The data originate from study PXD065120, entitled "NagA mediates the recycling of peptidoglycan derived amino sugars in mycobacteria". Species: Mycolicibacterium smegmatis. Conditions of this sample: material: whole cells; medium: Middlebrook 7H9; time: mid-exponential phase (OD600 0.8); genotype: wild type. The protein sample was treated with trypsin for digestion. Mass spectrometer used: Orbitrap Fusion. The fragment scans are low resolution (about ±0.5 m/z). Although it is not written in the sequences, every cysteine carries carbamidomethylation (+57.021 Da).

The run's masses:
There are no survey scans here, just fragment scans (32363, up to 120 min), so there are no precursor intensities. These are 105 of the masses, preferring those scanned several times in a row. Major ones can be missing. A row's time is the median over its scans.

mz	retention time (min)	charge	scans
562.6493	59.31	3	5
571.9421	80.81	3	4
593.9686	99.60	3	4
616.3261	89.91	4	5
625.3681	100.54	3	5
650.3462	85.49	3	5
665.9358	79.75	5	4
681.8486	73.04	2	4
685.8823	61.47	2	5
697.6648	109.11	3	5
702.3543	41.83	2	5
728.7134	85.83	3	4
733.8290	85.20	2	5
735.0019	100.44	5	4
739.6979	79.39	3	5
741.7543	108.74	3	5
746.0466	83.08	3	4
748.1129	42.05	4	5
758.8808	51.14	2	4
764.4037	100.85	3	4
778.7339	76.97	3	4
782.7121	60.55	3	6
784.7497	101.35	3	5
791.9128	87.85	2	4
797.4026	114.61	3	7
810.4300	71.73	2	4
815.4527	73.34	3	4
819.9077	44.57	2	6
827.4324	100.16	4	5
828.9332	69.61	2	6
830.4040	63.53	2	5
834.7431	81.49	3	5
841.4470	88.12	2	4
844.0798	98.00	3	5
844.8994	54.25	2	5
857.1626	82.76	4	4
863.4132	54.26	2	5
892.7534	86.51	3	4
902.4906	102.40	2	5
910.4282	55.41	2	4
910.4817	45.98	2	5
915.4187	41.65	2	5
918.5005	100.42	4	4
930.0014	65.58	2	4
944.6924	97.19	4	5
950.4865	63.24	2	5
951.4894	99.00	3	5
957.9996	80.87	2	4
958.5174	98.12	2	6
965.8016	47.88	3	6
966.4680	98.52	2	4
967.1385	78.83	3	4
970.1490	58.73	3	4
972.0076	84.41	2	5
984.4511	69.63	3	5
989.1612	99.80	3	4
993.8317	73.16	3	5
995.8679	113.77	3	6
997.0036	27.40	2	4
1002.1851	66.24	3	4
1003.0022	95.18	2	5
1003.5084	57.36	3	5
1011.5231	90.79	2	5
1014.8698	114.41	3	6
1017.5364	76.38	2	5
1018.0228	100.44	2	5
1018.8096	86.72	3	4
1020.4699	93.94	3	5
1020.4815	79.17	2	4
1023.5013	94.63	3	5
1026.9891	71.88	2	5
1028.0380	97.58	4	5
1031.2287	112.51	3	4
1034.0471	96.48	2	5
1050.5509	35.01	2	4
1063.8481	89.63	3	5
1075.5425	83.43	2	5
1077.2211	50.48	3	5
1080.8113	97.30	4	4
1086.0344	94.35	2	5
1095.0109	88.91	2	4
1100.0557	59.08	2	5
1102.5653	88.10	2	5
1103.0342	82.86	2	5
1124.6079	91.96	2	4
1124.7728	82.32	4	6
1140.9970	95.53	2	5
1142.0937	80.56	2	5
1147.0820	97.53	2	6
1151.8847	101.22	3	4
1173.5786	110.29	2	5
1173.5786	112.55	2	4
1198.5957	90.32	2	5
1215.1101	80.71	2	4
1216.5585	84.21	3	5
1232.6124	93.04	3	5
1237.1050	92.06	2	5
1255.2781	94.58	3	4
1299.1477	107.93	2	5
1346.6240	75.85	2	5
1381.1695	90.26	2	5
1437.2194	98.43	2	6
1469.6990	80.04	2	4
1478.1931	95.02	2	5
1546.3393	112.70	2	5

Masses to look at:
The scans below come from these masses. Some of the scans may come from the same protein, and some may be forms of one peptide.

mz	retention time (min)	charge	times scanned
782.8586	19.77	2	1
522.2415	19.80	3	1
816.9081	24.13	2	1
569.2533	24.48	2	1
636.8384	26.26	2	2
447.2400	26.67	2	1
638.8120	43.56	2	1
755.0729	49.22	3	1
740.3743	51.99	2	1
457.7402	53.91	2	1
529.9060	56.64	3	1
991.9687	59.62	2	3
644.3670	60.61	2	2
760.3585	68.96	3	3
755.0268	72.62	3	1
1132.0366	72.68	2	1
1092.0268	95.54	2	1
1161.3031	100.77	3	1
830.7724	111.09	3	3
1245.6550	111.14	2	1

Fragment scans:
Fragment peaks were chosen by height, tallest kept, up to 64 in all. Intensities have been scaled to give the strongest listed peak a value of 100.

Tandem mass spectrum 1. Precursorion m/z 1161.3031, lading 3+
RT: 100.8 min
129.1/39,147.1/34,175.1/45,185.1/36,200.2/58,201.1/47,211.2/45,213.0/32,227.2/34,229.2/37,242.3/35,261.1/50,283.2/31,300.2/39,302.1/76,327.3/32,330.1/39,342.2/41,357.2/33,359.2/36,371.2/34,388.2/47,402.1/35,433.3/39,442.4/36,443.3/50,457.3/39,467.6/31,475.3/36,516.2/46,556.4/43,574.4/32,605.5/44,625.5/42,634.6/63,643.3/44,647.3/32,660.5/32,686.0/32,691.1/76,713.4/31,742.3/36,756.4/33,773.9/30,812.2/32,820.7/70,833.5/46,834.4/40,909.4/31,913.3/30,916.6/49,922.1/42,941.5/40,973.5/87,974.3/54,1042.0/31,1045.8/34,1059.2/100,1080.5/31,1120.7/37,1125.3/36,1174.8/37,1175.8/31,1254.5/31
Ranked matches: {"LLGAHILGHQASSIIQPLIQAM[+15.9949]SLGQTAQEIAR": "90%"}
Assignments: y9 = 973.5, b16²⁺ = 820.7, y9 isotope = 974.3, y8 = 916.6, y1 = 175.1, b6 = 605.5, b11²⁺ = 556.4, y17²⁺ = 922.1, y3 = 359.2, b2 = 227.2

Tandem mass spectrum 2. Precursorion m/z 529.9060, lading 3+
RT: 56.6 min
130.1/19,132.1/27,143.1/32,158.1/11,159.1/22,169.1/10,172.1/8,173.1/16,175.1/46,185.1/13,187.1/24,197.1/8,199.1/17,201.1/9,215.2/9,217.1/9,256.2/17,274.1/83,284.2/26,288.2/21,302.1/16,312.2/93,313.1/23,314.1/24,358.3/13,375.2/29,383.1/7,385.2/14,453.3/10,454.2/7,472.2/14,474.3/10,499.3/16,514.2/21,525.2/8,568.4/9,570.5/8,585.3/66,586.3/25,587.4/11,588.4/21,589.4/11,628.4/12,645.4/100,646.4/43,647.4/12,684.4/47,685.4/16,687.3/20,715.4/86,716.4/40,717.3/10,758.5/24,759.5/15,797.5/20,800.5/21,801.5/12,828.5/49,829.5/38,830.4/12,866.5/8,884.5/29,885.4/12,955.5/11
Ranked matches: {"DWDDTASLVASDHR": "99%"}
Assignments: y2 = 312.2, a2 = 274.1, y5 = 585.3, y6 = 684.4, y1 = 175.1, y8 = 884.5, b2-H2O = 284.2, immonium W = 159.1, y4 = 514.2, y7 = 797.5, y6 isotope = 685.4, b2 = 302.1, y8 isotope = 885.4, y1-NH3 = 158.1, y9 = 955.5, y8-H2O = 866.5

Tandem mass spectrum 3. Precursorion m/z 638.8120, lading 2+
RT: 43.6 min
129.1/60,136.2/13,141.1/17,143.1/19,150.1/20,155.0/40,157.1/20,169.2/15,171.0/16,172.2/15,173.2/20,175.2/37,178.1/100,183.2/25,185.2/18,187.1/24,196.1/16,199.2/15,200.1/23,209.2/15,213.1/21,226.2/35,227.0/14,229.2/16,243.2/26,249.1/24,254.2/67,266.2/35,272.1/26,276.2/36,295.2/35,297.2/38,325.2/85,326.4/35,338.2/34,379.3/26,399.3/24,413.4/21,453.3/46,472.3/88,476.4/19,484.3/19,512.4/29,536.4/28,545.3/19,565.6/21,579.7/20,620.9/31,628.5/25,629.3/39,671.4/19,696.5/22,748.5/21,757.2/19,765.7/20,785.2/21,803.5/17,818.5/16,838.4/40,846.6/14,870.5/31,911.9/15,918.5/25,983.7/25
Ranked matches: {"IDPIAAGGEDYR": "90%"}
Assignments: y3 = 453.3, y8 = 838.4, y1 = 175.2, y2 = 338.2, y6 = 696.5, y1-H2O = 157.1, y9²⁺ = 476.4, b2 = 229.2, immonium Y = 136.2

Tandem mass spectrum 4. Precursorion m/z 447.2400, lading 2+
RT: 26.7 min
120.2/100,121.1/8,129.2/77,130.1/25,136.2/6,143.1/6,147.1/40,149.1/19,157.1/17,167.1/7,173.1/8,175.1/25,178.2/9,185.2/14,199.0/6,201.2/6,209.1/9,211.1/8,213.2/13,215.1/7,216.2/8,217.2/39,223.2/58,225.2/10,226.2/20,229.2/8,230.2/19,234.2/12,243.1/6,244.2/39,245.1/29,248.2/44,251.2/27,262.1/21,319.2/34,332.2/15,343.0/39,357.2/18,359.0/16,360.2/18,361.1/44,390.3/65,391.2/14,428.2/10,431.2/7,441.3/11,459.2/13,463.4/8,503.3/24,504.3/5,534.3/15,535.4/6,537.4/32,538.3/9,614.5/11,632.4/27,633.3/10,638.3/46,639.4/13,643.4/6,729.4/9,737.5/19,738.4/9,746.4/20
Ranked matches: {"FNEIAATK": "99%"}
Assignments: y1-H2O = 129.2, y4 = 390.3, y2 = 248.2, y1 = 147.1, b2-H2O = 244.2, y3 = 319.2, y6 = 632.4, y5 = 503.3, b2 = 262.1, y7 = 746.4, a2 = 234.2, y6 isotope = 633.3, b7-H2O or y7-NH3 = 729.4, y5-H2O²⁺ = 243.1, b4 = 504.3

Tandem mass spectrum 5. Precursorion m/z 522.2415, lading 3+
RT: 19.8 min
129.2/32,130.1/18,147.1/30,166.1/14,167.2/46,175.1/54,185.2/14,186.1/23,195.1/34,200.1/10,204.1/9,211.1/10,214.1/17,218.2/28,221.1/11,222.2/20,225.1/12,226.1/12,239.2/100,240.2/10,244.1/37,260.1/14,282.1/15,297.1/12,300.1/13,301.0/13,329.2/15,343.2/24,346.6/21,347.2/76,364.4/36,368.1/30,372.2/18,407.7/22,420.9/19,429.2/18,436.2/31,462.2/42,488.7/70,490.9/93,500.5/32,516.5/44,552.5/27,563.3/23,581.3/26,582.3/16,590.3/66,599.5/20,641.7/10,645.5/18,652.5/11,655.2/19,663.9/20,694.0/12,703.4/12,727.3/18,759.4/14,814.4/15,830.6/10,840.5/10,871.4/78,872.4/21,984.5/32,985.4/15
Ranked matches: {"THENVIGSHQDGDR": "99%"}
Assignments: b2 = 239.2, y8 = 871.4, y3 = 347.2, b9²⁺ or y13³⁺ = 488.7, y5 = 590.3, y1 = 175.1, precursor-H2O³⁺ = 516.5, y4 = 462.2, y6²⁺ = 364.4, y9 = 984.5, y8²⁺ = 436.2, b3 = 368.1, b10²⁺ = 552.5, b5 = 581.3, b5-H2O = 563.3, y7²⁺ = 407.7, y8 isotope = 872.4, y12²⁺ = 663.9, y11²⁺ = 599.5, y6 = 727.3, y7 = 814.4, y9 isotope = 985.4, a2 = 211.1

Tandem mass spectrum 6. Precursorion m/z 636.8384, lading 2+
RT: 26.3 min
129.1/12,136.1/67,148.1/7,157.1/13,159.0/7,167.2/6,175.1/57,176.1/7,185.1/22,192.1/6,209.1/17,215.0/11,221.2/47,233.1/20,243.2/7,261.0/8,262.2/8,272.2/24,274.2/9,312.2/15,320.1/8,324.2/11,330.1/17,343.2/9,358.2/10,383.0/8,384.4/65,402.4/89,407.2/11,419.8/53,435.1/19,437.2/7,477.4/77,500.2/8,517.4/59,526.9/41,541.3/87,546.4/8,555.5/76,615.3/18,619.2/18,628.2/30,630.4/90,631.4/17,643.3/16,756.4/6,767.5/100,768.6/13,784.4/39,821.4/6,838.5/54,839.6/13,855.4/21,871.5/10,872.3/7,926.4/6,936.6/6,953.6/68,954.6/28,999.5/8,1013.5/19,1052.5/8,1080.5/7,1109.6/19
Ranked matches: {"YGVDAHIDKVR": "99%"}
Assignments: y6 = 767.5, y5 = 630.4, y3 = 402.4, y8²⁺ = 477.4, y10²⁺ = 555.5, y8 = 953.6, y3-H2O or y6²⁺ = 384.4, y4 = 517.4, y1 = 175.1, y7 = 838.5, y7²⁺ = 419.8, b2 = 221.2, y9²⁺ = 526.9, precursor-H2O²⁺ = 628.2, y8 isotope = 954.6, b4 = 435.1, y10 = 1109.6, a6 = 615.3, y5 isotope = 631.4, b6 = 643.3, y6 isotope = 768.6, y7 isotope = 839.6, y1-H2O = 157.1, a4 = 407.2, b8 = 871.5, y2 = 274.2, y10-H2O²⁺ = 546.4, b9 = 999.5, y4-NH3 or b9²⁺ = 500.2, y9 = 1052.5, b3 = 320.1, b10-H2O = 1080.5, b8 isotope = 872.3, y7-NH3 = 821.4, b7 = 756.4, y8-NH3 = 936.6

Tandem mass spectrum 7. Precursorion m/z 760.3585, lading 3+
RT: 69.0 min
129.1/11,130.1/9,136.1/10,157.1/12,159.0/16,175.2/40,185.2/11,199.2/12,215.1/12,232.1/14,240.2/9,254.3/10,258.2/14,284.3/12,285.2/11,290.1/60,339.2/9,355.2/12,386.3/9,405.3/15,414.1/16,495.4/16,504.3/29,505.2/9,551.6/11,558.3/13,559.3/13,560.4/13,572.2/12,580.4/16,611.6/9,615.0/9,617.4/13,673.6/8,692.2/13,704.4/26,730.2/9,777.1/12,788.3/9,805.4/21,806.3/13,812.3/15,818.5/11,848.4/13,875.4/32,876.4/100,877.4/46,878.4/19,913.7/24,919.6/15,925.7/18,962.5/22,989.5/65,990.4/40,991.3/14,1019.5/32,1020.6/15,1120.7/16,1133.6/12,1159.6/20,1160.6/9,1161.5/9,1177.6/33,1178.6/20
Ranked matches: {"M[+15.9949]EHYDLAIIGTGSGNSIVDDR": "99%"}
Assignments: b7 = 876.4, b8 = 989.5, y2 = 290.1, b7 isotope = 877.4, b8 isotope = 990.4, y1 = 175.2, y12 = 1177.6, y10 = 1019.5, y8 = 875.4, y4 = 504.3, y6 = 704.4, y9 = 962.5, b6 = 805.4, y12 isotope = 1178.6, b10 = 1159.6, b8²⁺ = 495.4, b10²⁺ or y12-H2O²⁺ = 580.4, y11 = 1120.7, b3 = 414.1, y3 = 405.3, y10 isotope = 1020.6, y5 = 617.4, b6 isotope = 806.3, a7 = 848.4, b5 = 692.2, y7 = 818.5, immonium Y = 136.1, y4 isotope = 505.2, b15²⁺ or b6-NH3 = 788.3, a3 = 386.3, b10 isotope = 1160.6

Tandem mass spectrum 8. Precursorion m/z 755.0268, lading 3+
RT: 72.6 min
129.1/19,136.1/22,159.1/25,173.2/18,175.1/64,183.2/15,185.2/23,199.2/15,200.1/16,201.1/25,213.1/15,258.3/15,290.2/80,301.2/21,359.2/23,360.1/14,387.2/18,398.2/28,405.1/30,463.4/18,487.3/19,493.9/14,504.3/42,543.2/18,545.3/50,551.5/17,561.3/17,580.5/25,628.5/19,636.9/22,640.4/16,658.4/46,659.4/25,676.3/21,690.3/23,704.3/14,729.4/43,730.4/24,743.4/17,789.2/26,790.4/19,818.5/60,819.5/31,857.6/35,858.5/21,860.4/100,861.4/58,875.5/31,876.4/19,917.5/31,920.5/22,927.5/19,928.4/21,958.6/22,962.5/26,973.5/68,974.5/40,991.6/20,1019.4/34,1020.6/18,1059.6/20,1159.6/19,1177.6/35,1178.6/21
Compared with scan 7, this peptide measures about 16.00 Da lighter. The peaks in common include that scan's y3, y4, y6, y7, y8, y9, y10 and y12. Moved by the same mass: that scan's b3 to 398.2, b5 to 676.3, b7 to 860.4, b8 to 973.5.
Ranked matches: {"MEHYDLAIIGTGSGNSIVDDR": "99%"}
Assignments: b7 = 860.4, y2 = 290.2, b8 = 973.5, y1 = 175.1, y7 = 818.5, b7 isotope = 861.4, y4 = 504.3, b8 isotope = 974.5, y12 = 1177.6, y10 = 1019.4, y7 isotope = 819.5, y8 = 875.5, y3 = 405.1, b3 = 398.2, y9 = 962.5, immonium Y = 136.1, y12 isotope = 1178.6, b5 = 676.3, y12-H2O = 1159.6, b8²⁺ or y4-NH3 = 487.3, y8 isotope = 876.4, y3-H2O = 387.2, b4-H2O = 543.2, y10 isotope = 1020.6, y6 = 704.3

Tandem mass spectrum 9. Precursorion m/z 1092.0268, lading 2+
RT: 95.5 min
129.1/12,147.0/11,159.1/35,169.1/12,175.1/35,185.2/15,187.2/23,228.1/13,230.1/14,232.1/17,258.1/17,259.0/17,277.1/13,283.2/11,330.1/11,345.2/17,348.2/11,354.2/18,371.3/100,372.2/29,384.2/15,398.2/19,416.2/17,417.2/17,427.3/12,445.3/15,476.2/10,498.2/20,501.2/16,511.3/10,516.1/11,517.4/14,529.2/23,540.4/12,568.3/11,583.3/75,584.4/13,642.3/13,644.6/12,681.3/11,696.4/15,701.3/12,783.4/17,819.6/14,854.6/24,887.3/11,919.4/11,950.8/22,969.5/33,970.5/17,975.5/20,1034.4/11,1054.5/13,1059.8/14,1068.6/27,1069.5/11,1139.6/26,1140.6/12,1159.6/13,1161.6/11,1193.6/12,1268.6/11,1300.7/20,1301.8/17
Ranked matches: {"VPNGDLLDAELAGVEVDEDGR": "90%"}
Assignments: y1 = 175.1, y9 = 975.5, y2 = 232.1, y11 = 1159.6, a2 = 169.1, a3 = 283.2, y3-NH3 = 330.1, a7 = 681.3, a6 = 568.3, y4 = 476.2

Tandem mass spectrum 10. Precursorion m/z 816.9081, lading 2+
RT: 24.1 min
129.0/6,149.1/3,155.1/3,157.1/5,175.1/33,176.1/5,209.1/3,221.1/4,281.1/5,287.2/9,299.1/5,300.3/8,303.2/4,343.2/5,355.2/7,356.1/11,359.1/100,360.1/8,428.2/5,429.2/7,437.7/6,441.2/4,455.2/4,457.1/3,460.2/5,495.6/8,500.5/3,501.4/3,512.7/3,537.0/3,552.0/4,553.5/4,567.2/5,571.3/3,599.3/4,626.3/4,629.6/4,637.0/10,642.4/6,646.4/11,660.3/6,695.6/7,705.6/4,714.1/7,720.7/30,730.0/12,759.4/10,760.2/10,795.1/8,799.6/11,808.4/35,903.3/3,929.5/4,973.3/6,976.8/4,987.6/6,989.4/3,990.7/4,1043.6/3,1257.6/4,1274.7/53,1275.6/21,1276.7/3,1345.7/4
Ranked matches: {"RSDPNITVYSSHTR": "90%"}
Assignments: b3 = 359.1, y11 = 1274.7, y1 = 175.1, y11 isotope = 1275.6, b13²⁺ or y13-H2O²⁺ = 730.0, b3 isotope = 360.1, a1 = 129.0, a4 = 428.2, y1-H2O = 157.1, y11-NH3 = 1257.6

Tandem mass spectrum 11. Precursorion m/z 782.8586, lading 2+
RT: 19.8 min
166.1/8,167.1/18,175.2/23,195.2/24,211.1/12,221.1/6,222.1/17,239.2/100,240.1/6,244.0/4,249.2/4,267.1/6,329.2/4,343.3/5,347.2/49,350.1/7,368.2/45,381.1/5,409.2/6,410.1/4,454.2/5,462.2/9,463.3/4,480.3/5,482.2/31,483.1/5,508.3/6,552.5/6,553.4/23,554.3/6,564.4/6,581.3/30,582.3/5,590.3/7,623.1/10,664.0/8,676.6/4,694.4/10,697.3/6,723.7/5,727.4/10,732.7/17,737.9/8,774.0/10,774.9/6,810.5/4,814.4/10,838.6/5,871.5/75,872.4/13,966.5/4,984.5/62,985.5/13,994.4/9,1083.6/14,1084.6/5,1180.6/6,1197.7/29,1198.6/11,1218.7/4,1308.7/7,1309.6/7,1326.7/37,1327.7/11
The same neutral mass as scan 5, at another charge and at about the same time. Recurring here: scan 5's y3, y4, y5, y6, y7, y8, y9 and y12²⁺.
Ranked matches: {"THENVIGSHQDGDR": "99%"}
Assignments: b2 = 239.2, y8 = 871.5, y9 = 984.5, y3 = 347.2, b3 = 368.2, y12 = 1326.7, b4 = 482.2, b5 = 581.3, y11 = 1197.7, y1 = 175.2, a5 = 553.4, y13²⁺ = 732.7, y10 = 1083.6, y9 isotope = 985.5, y8 isotope = 872.4, a2 = 211.1, y12 isotope = 1327.7, y11 isotope = 1198.6, y6 = 727.4, precursor-H2O²⁺ = 774.0, b6 = 694.4, y7 = 814.4, y4 = 462.2, y12²⁺ = 664.0, b3-H2O = 350.1, y12-NH3 = 1309.6, y5 = 590.3, y12-H2O = 1308.7, b5-NH3 = 564.4, b2-H2O = 221.1, y11-NH3 = 1180.6, b4 isotope = 483.1, b5 isotope = 582.3, b8 = 838.6, a4 = 454.2, y10 isotope = 1084.6, a8 = 810.5, y9-H2O = 966.5, b11 = 1218.7, y3-H2O = 329.2

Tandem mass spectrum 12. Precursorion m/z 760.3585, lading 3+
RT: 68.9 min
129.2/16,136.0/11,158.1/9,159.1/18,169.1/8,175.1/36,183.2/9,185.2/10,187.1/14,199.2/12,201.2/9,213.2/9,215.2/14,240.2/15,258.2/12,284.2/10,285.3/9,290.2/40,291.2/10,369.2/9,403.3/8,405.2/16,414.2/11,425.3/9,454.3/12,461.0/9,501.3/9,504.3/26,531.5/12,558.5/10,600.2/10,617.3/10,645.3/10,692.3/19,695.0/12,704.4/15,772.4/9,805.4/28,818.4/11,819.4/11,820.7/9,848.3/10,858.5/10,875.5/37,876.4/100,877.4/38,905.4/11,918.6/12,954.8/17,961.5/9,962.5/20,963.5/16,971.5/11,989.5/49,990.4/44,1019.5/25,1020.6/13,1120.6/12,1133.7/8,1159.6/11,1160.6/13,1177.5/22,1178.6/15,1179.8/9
The same precursor as scan 7 and at about the same time. Shared peaks include scan 7's y5, y6, y7, y8, y9, y10, y11 and y12.
Ranked matches: {"M[+15.9949]EHYDLAIIGTGSGNSIVDDR": "99%"}
Assignments: b7 = 876.4, b8 = 989.5, y2 = 290.2, b7 isotope = 877.4, y8 = 875.5, y1 = 175.1, b6 = 805.4, y4 = 504.3, y10 = 1019.5, y12 = 1177.5, y9 = 962.5, b5 = 692.3, y3 = 405.2, y9 isotope = 963.5, y12 isotope = 1178.6, y6 = 704.4, y10 isotope = 1020.6, y12-NH3 = 1160.6, y11 = 1120.6, b3 = 414.2, b8-H2O = 971.5, b10 = 1159.6, immonium Y = 136.0, y7 = 818.4, y5 = 617.3, y8-NH3 or b7-H2O = 858.5, y1-NH3 = 158.1, a8 = 961.5, b6²⁺ = 403.3

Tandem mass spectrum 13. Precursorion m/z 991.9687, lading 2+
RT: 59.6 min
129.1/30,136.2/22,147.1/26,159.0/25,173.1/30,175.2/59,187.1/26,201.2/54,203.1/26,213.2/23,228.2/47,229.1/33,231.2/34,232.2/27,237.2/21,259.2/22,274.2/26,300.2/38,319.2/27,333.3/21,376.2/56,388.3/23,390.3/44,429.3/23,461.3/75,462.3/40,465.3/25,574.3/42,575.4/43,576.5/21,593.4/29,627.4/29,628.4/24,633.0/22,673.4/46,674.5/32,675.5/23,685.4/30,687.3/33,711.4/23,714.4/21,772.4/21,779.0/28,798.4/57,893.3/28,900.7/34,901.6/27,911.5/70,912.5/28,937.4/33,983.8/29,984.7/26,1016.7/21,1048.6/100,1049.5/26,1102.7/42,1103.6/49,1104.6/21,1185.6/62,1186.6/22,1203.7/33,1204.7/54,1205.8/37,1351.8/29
Ranked matches: {"TESGEEFTSDQVVIAAGSR": "99%"}
Assignments: y5 = 461.3, y1 = 175.2, y7 = 673.4, y4 = 390.3, y11 = 1102.7, y6 = 574.3, b3-H2O = 300.2, y9 = 900.7, b2 = 231.2, y12 = 1203.7, y12-H2O²⁺ = 593.4, y3 = 319.2, a2 = 203.1, b2-H2O = 213.2, y8 = 772.4

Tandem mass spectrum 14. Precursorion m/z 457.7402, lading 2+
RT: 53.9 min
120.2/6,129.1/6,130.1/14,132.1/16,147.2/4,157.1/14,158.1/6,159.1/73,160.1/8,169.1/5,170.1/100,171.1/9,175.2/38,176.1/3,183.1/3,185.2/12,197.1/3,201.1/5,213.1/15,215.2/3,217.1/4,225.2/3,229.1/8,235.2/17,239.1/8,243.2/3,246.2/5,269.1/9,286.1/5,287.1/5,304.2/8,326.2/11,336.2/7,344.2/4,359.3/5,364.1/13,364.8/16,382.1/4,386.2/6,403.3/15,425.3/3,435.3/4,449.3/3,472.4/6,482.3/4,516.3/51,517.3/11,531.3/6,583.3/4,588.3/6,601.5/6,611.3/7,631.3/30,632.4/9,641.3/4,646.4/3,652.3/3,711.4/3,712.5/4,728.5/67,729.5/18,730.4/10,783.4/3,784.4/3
Ranked matches: {"WPDIVER": "99%"}
Assignments: y6 = 728.5, y4 = 516.3, y1 = 175.2, y5 = 631.3, y6 isotope = 729.5, y6²⁺ = 364.8, y3 = 403.3, y1-H2O = 157.1, y4 isotope = 517.3, y5 isotope = 632.4, y2 = 304.2, b5 = 611.3, y2-NH3 = 287.1, y2-H2O = 286.1, y6-NH3 = 711.4

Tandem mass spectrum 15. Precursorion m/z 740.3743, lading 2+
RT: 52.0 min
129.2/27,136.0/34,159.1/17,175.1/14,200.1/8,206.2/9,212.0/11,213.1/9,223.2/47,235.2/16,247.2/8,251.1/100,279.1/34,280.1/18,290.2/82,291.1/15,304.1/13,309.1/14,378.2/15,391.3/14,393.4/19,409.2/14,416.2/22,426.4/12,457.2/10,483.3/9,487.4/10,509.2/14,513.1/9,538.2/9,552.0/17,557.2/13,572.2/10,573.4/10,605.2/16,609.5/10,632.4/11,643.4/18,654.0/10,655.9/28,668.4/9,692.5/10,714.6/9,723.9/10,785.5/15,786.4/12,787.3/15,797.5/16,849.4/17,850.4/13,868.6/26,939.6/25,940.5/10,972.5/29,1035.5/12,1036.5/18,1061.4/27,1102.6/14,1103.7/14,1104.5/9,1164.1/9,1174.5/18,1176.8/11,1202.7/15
Ranked matches: {"MFVYAAEVAHSVR": "99%"}
Assignments: a2 = 251.1, immonium Y = 136.0, b2 = 279.1, y8 = 868.6, y9 = 939.6, y10²⁺ = 552.0, y7 = 797.5, b3 = 378.2, y1 = 175.1, y10 = 1102.6, y9 isotope = 940.5, y6 = 668.4

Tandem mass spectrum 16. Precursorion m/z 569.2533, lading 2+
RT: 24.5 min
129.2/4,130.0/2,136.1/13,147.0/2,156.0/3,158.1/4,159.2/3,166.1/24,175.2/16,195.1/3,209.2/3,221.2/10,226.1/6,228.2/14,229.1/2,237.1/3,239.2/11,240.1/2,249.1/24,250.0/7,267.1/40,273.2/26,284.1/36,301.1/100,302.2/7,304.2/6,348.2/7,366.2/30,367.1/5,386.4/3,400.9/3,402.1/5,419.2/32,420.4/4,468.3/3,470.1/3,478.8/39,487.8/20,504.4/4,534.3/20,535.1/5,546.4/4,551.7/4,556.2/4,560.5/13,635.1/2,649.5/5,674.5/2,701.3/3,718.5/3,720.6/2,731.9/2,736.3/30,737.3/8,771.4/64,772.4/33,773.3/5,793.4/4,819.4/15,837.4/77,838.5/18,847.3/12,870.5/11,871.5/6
Ranked matches: {"YHTSDDIMR": "99%"}
Assignments: b2 = 301.1, y7 = 837.4, y3 = 419.2, y6 = 736.3, a2 = 273.2, y8²⁺ = 487.8, y4 = 534.3, y7 isotope = 838.5, y1 = 175.2, y7-H2O = 819.4, precursor-H2O²⁺ = 560.5, y6 isotope = 737.3, y4 isotope = 535.1, y1-NH3 = 158.1, y3 isotope = 420.4, b6-H2O = 701.3

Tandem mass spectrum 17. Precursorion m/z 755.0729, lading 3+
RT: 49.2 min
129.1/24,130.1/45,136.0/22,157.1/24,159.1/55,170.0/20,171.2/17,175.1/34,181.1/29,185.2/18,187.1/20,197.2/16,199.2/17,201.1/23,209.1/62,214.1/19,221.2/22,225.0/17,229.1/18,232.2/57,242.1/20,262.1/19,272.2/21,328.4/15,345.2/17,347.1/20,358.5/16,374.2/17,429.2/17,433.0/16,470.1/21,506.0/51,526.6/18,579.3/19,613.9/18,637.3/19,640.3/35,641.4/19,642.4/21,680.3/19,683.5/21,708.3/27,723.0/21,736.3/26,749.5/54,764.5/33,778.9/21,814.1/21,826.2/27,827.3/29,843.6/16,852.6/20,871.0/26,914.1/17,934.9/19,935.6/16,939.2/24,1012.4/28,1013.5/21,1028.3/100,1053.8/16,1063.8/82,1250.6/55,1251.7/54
Ranked matches: {"HAGEELVLSTSEPTTVAIRPR": "99%"}
Assignments: y19²⁺ = 1028.3, y20²⁺ = 1063.8, b2 = 209.1, precursor-H2O³⁺ = 749.5, y9²⁺ = 506.0, y1 = 175.1, y14²⁺ = 764.5, a2 = 181.1, y13²⁺ or a7 = 708.3, b7 = 736.3, y1-H2O = 157.1, y2 = 272.2, y15²⁺ = 814.1, b6 = 637.3, y11²⁺ = 613.9

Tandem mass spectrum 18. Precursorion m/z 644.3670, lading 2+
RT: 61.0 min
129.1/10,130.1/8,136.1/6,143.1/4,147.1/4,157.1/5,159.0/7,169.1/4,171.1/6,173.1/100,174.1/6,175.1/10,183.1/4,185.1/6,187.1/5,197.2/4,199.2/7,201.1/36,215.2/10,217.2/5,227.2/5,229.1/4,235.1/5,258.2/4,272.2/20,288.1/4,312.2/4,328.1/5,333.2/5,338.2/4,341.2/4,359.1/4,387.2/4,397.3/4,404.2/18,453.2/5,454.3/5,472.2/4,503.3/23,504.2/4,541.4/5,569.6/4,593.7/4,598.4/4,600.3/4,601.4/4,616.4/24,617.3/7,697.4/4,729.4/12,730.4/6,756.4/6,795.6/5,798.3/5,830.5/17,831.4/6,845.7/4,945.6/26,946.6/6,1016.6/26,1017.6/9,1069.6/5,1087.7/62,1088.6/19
Ranked matches: {"TVAADTLLVATGR": "99%"}
Assignments: a2 = 173.1, y11 = 1087.7, b2 = 201.1, y10 = 1016.6, y9 = 945.6, y6 = 616.4, y5 = 503.3, b3 = 272.2, y11 isotope = 1088.6, y4 = 404.2, y8 = 830.5, y7 = 729.4, y1 = 175.1, y2-NH3 = 215.2, y10 isotope = 1017.6, y6 isotope = 617.3, y7 isotope = 730.4, y8 isotope = 831.4, y9 isotope = 946.6, y1-H2O = 157.1, y11-H2O = 1069.6, y3 = 333.2, b6-H2O = 541.4, y5 isotope = 504.2, y6-H2O = 598.4, b2-H2O = 183.1, y4-NH3 = 387.2

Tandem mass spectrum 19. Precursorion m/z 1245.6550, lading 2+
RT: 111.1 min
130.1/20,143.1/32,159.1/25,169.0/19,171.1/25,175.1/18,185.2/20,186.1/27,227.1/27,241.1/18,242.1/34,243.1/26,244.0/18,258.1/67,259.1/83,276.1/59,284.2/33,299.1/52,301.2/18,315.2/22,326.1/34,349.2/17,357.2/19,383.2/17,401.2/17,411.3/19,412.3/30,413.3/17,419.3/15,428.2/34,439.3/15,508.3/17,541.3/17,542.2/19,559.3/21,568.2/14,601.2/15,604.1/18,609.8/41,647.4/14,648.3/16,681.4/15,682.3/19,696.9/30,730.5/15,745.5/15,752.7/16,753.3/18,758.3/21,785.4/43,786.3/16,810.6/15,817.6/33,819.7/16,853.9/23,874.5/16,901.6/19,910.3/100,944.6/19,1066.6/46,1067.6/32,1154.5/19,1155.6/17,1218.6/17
Ranked matches: {"GQYWIHPALPEVIENALLGLQE": "99%"}
Assignments: b16²⁺ = 910.3, y2 = 276.1, b9 = 1066.6, b6 = 785.4, b14²⁺ = 817.6, b9 isotope = 1067.6, b2 = 186.1, immonium W = 159.1, y5 = 559.3, y1-H2O = 130.1, y5-NH3 = 542.2, b2-NH3 = 169.0, y5-H2O = 541.3, b3 = 349.2, b5 = 648.3, b6 isotope = 786.3

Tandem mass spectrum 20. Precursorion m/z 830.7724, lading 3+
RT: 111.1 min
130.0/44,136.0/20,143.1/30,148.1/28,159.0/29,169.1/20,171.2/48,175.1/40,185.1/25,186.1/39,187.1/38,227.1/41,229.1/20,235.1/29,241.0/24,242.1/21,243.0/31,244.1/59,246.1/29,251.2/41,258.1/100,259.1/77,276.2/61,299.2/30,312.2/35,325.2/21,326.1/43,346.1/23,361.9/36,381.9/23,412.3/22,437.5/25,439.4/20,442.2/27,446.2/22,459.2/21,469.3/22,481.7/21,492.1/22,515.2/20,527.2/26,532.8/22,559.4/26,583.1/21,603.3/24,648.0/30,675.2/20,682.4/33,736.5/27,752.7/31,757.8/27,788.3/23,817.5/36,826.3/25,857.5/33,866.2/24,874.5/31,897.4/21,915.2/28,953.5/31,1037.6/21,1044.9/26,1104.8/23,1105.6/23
The same neutral mass as scan 19, in a different charge state and at about the same time. Recurring here: scan 19's b2, b14²⁺, y2 and y5.
Ranked matches: {"GQYWIHPALPEVIENALLGLQE": "90%"}
Assignments: y2 = 276.2, b2 = 186.1, b14²⁺ = 817.5, y8 = 857.5, b15²⁺ = 874.5, b13²⁺ = 752.7, b8 = 953.5, immonium W = 159.0, y1 = 148.1, y5 = 559.4, y4 = 446.2, b2-NH3 = 169.1, immonium Y = 136.0

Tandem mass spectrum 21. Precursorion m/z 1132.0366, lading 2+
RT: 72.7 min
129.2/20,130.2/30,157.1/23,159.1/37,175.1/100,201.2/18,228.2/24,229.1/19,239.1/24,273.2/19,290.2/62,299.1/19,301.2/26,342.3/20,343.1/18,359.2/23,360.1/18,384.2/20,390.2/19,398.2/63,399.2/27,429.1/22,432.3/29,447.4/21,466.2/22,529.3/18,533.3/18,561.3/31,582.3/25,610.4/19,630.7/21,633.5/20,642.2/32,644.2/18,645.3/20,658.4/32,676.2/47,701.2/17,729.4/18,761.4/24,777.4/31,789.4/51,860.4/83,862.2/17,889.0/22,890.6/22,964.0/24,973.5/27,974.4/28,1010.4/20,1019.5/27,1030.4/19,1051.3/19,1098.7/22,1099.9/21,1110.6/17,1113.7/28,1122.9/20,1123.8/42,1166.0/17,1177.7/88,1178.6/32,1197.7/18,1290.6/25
The same neutral mass as scan 8, at another charge and at about the same time. The peaks in common include that scan's b3, b5, b7, b8, y1, y2, y10 and y12.
Ranked matches: {"MEHYDLAIIGTGSGNSIVDDR": "99%"}
Assignments: y1 = 175.1, y12 = 1177.7, b7 = 860.4, b3 = 398.2, y2 = 290.2, b6 = 789.4, b5 = 676.2, y12 isotope = 1178.6, b4 = 561.3, y10 = 1019.5, b8 = 973.5, y13 = 1290.6, a6 = 761.4, y1-H2O = 157.1, precursor-H2O²⁺ = 1122.9, y2-NH3 = 273.2, a4 = 533.3

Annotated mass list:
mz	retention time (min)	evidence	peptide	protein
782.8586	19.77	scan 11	THENVIGSHQDGDR	gorA
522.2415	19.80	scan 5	THENVIGSHQDGDR	gorA
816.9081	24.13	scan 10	RSDPNITVYSSHTR	gorA
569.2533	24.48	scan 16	YHTSDDIMR	gorA
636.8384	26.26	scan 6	YGVDAHIDKVR	gorA
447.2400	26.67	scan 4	FNEIAATK	gorA
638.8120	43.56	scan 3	IDPIAAGGEDYR	gorA
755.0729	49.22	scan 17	HAGEELVLSTSEPTTVAIRPR	Glycosyl transferase (A0QSU9)
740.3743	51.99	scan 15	MFVYAAEVAHSVR	gorA
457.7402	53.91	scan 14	WPDIVER	gorA
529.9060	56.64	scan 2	DWDDTASLVASDHR	gorA
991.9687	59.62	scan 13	TESGEEFTSDQVVIAAGSR	gorA
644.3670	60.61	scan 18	TVAADTLLVATGR	gorA
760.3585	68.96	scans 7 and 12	M[+15.9949]EHYDLAIIGTGSGNSIVDDR	gorA
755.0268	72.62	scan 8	MEHYDLAIIGTGSGNSIVDDR	gorA
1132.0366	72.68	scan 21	MEHYDLAIIGTGSGNSIVDDR	gorA
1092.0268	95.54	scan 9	VPNGDLLDAELAGVEVDEDGR	gorA
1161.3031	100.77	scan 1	LLGAHILGHQASSIIQPLIQAM[+15.9949]SLGQTAQEIAR	gorA
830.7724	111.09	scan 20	GQYWIHPALPEVIENALLGLQE	gorA
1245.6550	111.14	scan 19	GQYWIHPALPEVIENALLGLQE	gorA

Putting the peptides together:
- Scans 1, 2, 3, 4, 5, 6, 7, 8, 9, 10, 11, 12, 13, 14, 15, 16, 18, 19, 20 and 21: 15 peptides of Pyridine nucleotide-disulfide oxidoreductase dimerization region (gorA, I7G0D4). These scans cover residues 1-21, 49-61, 66-83, 88-113, 127-145, 159-167, 219-226, 231-244, 254-287, 331-344 and 407-461 of its 461 residues.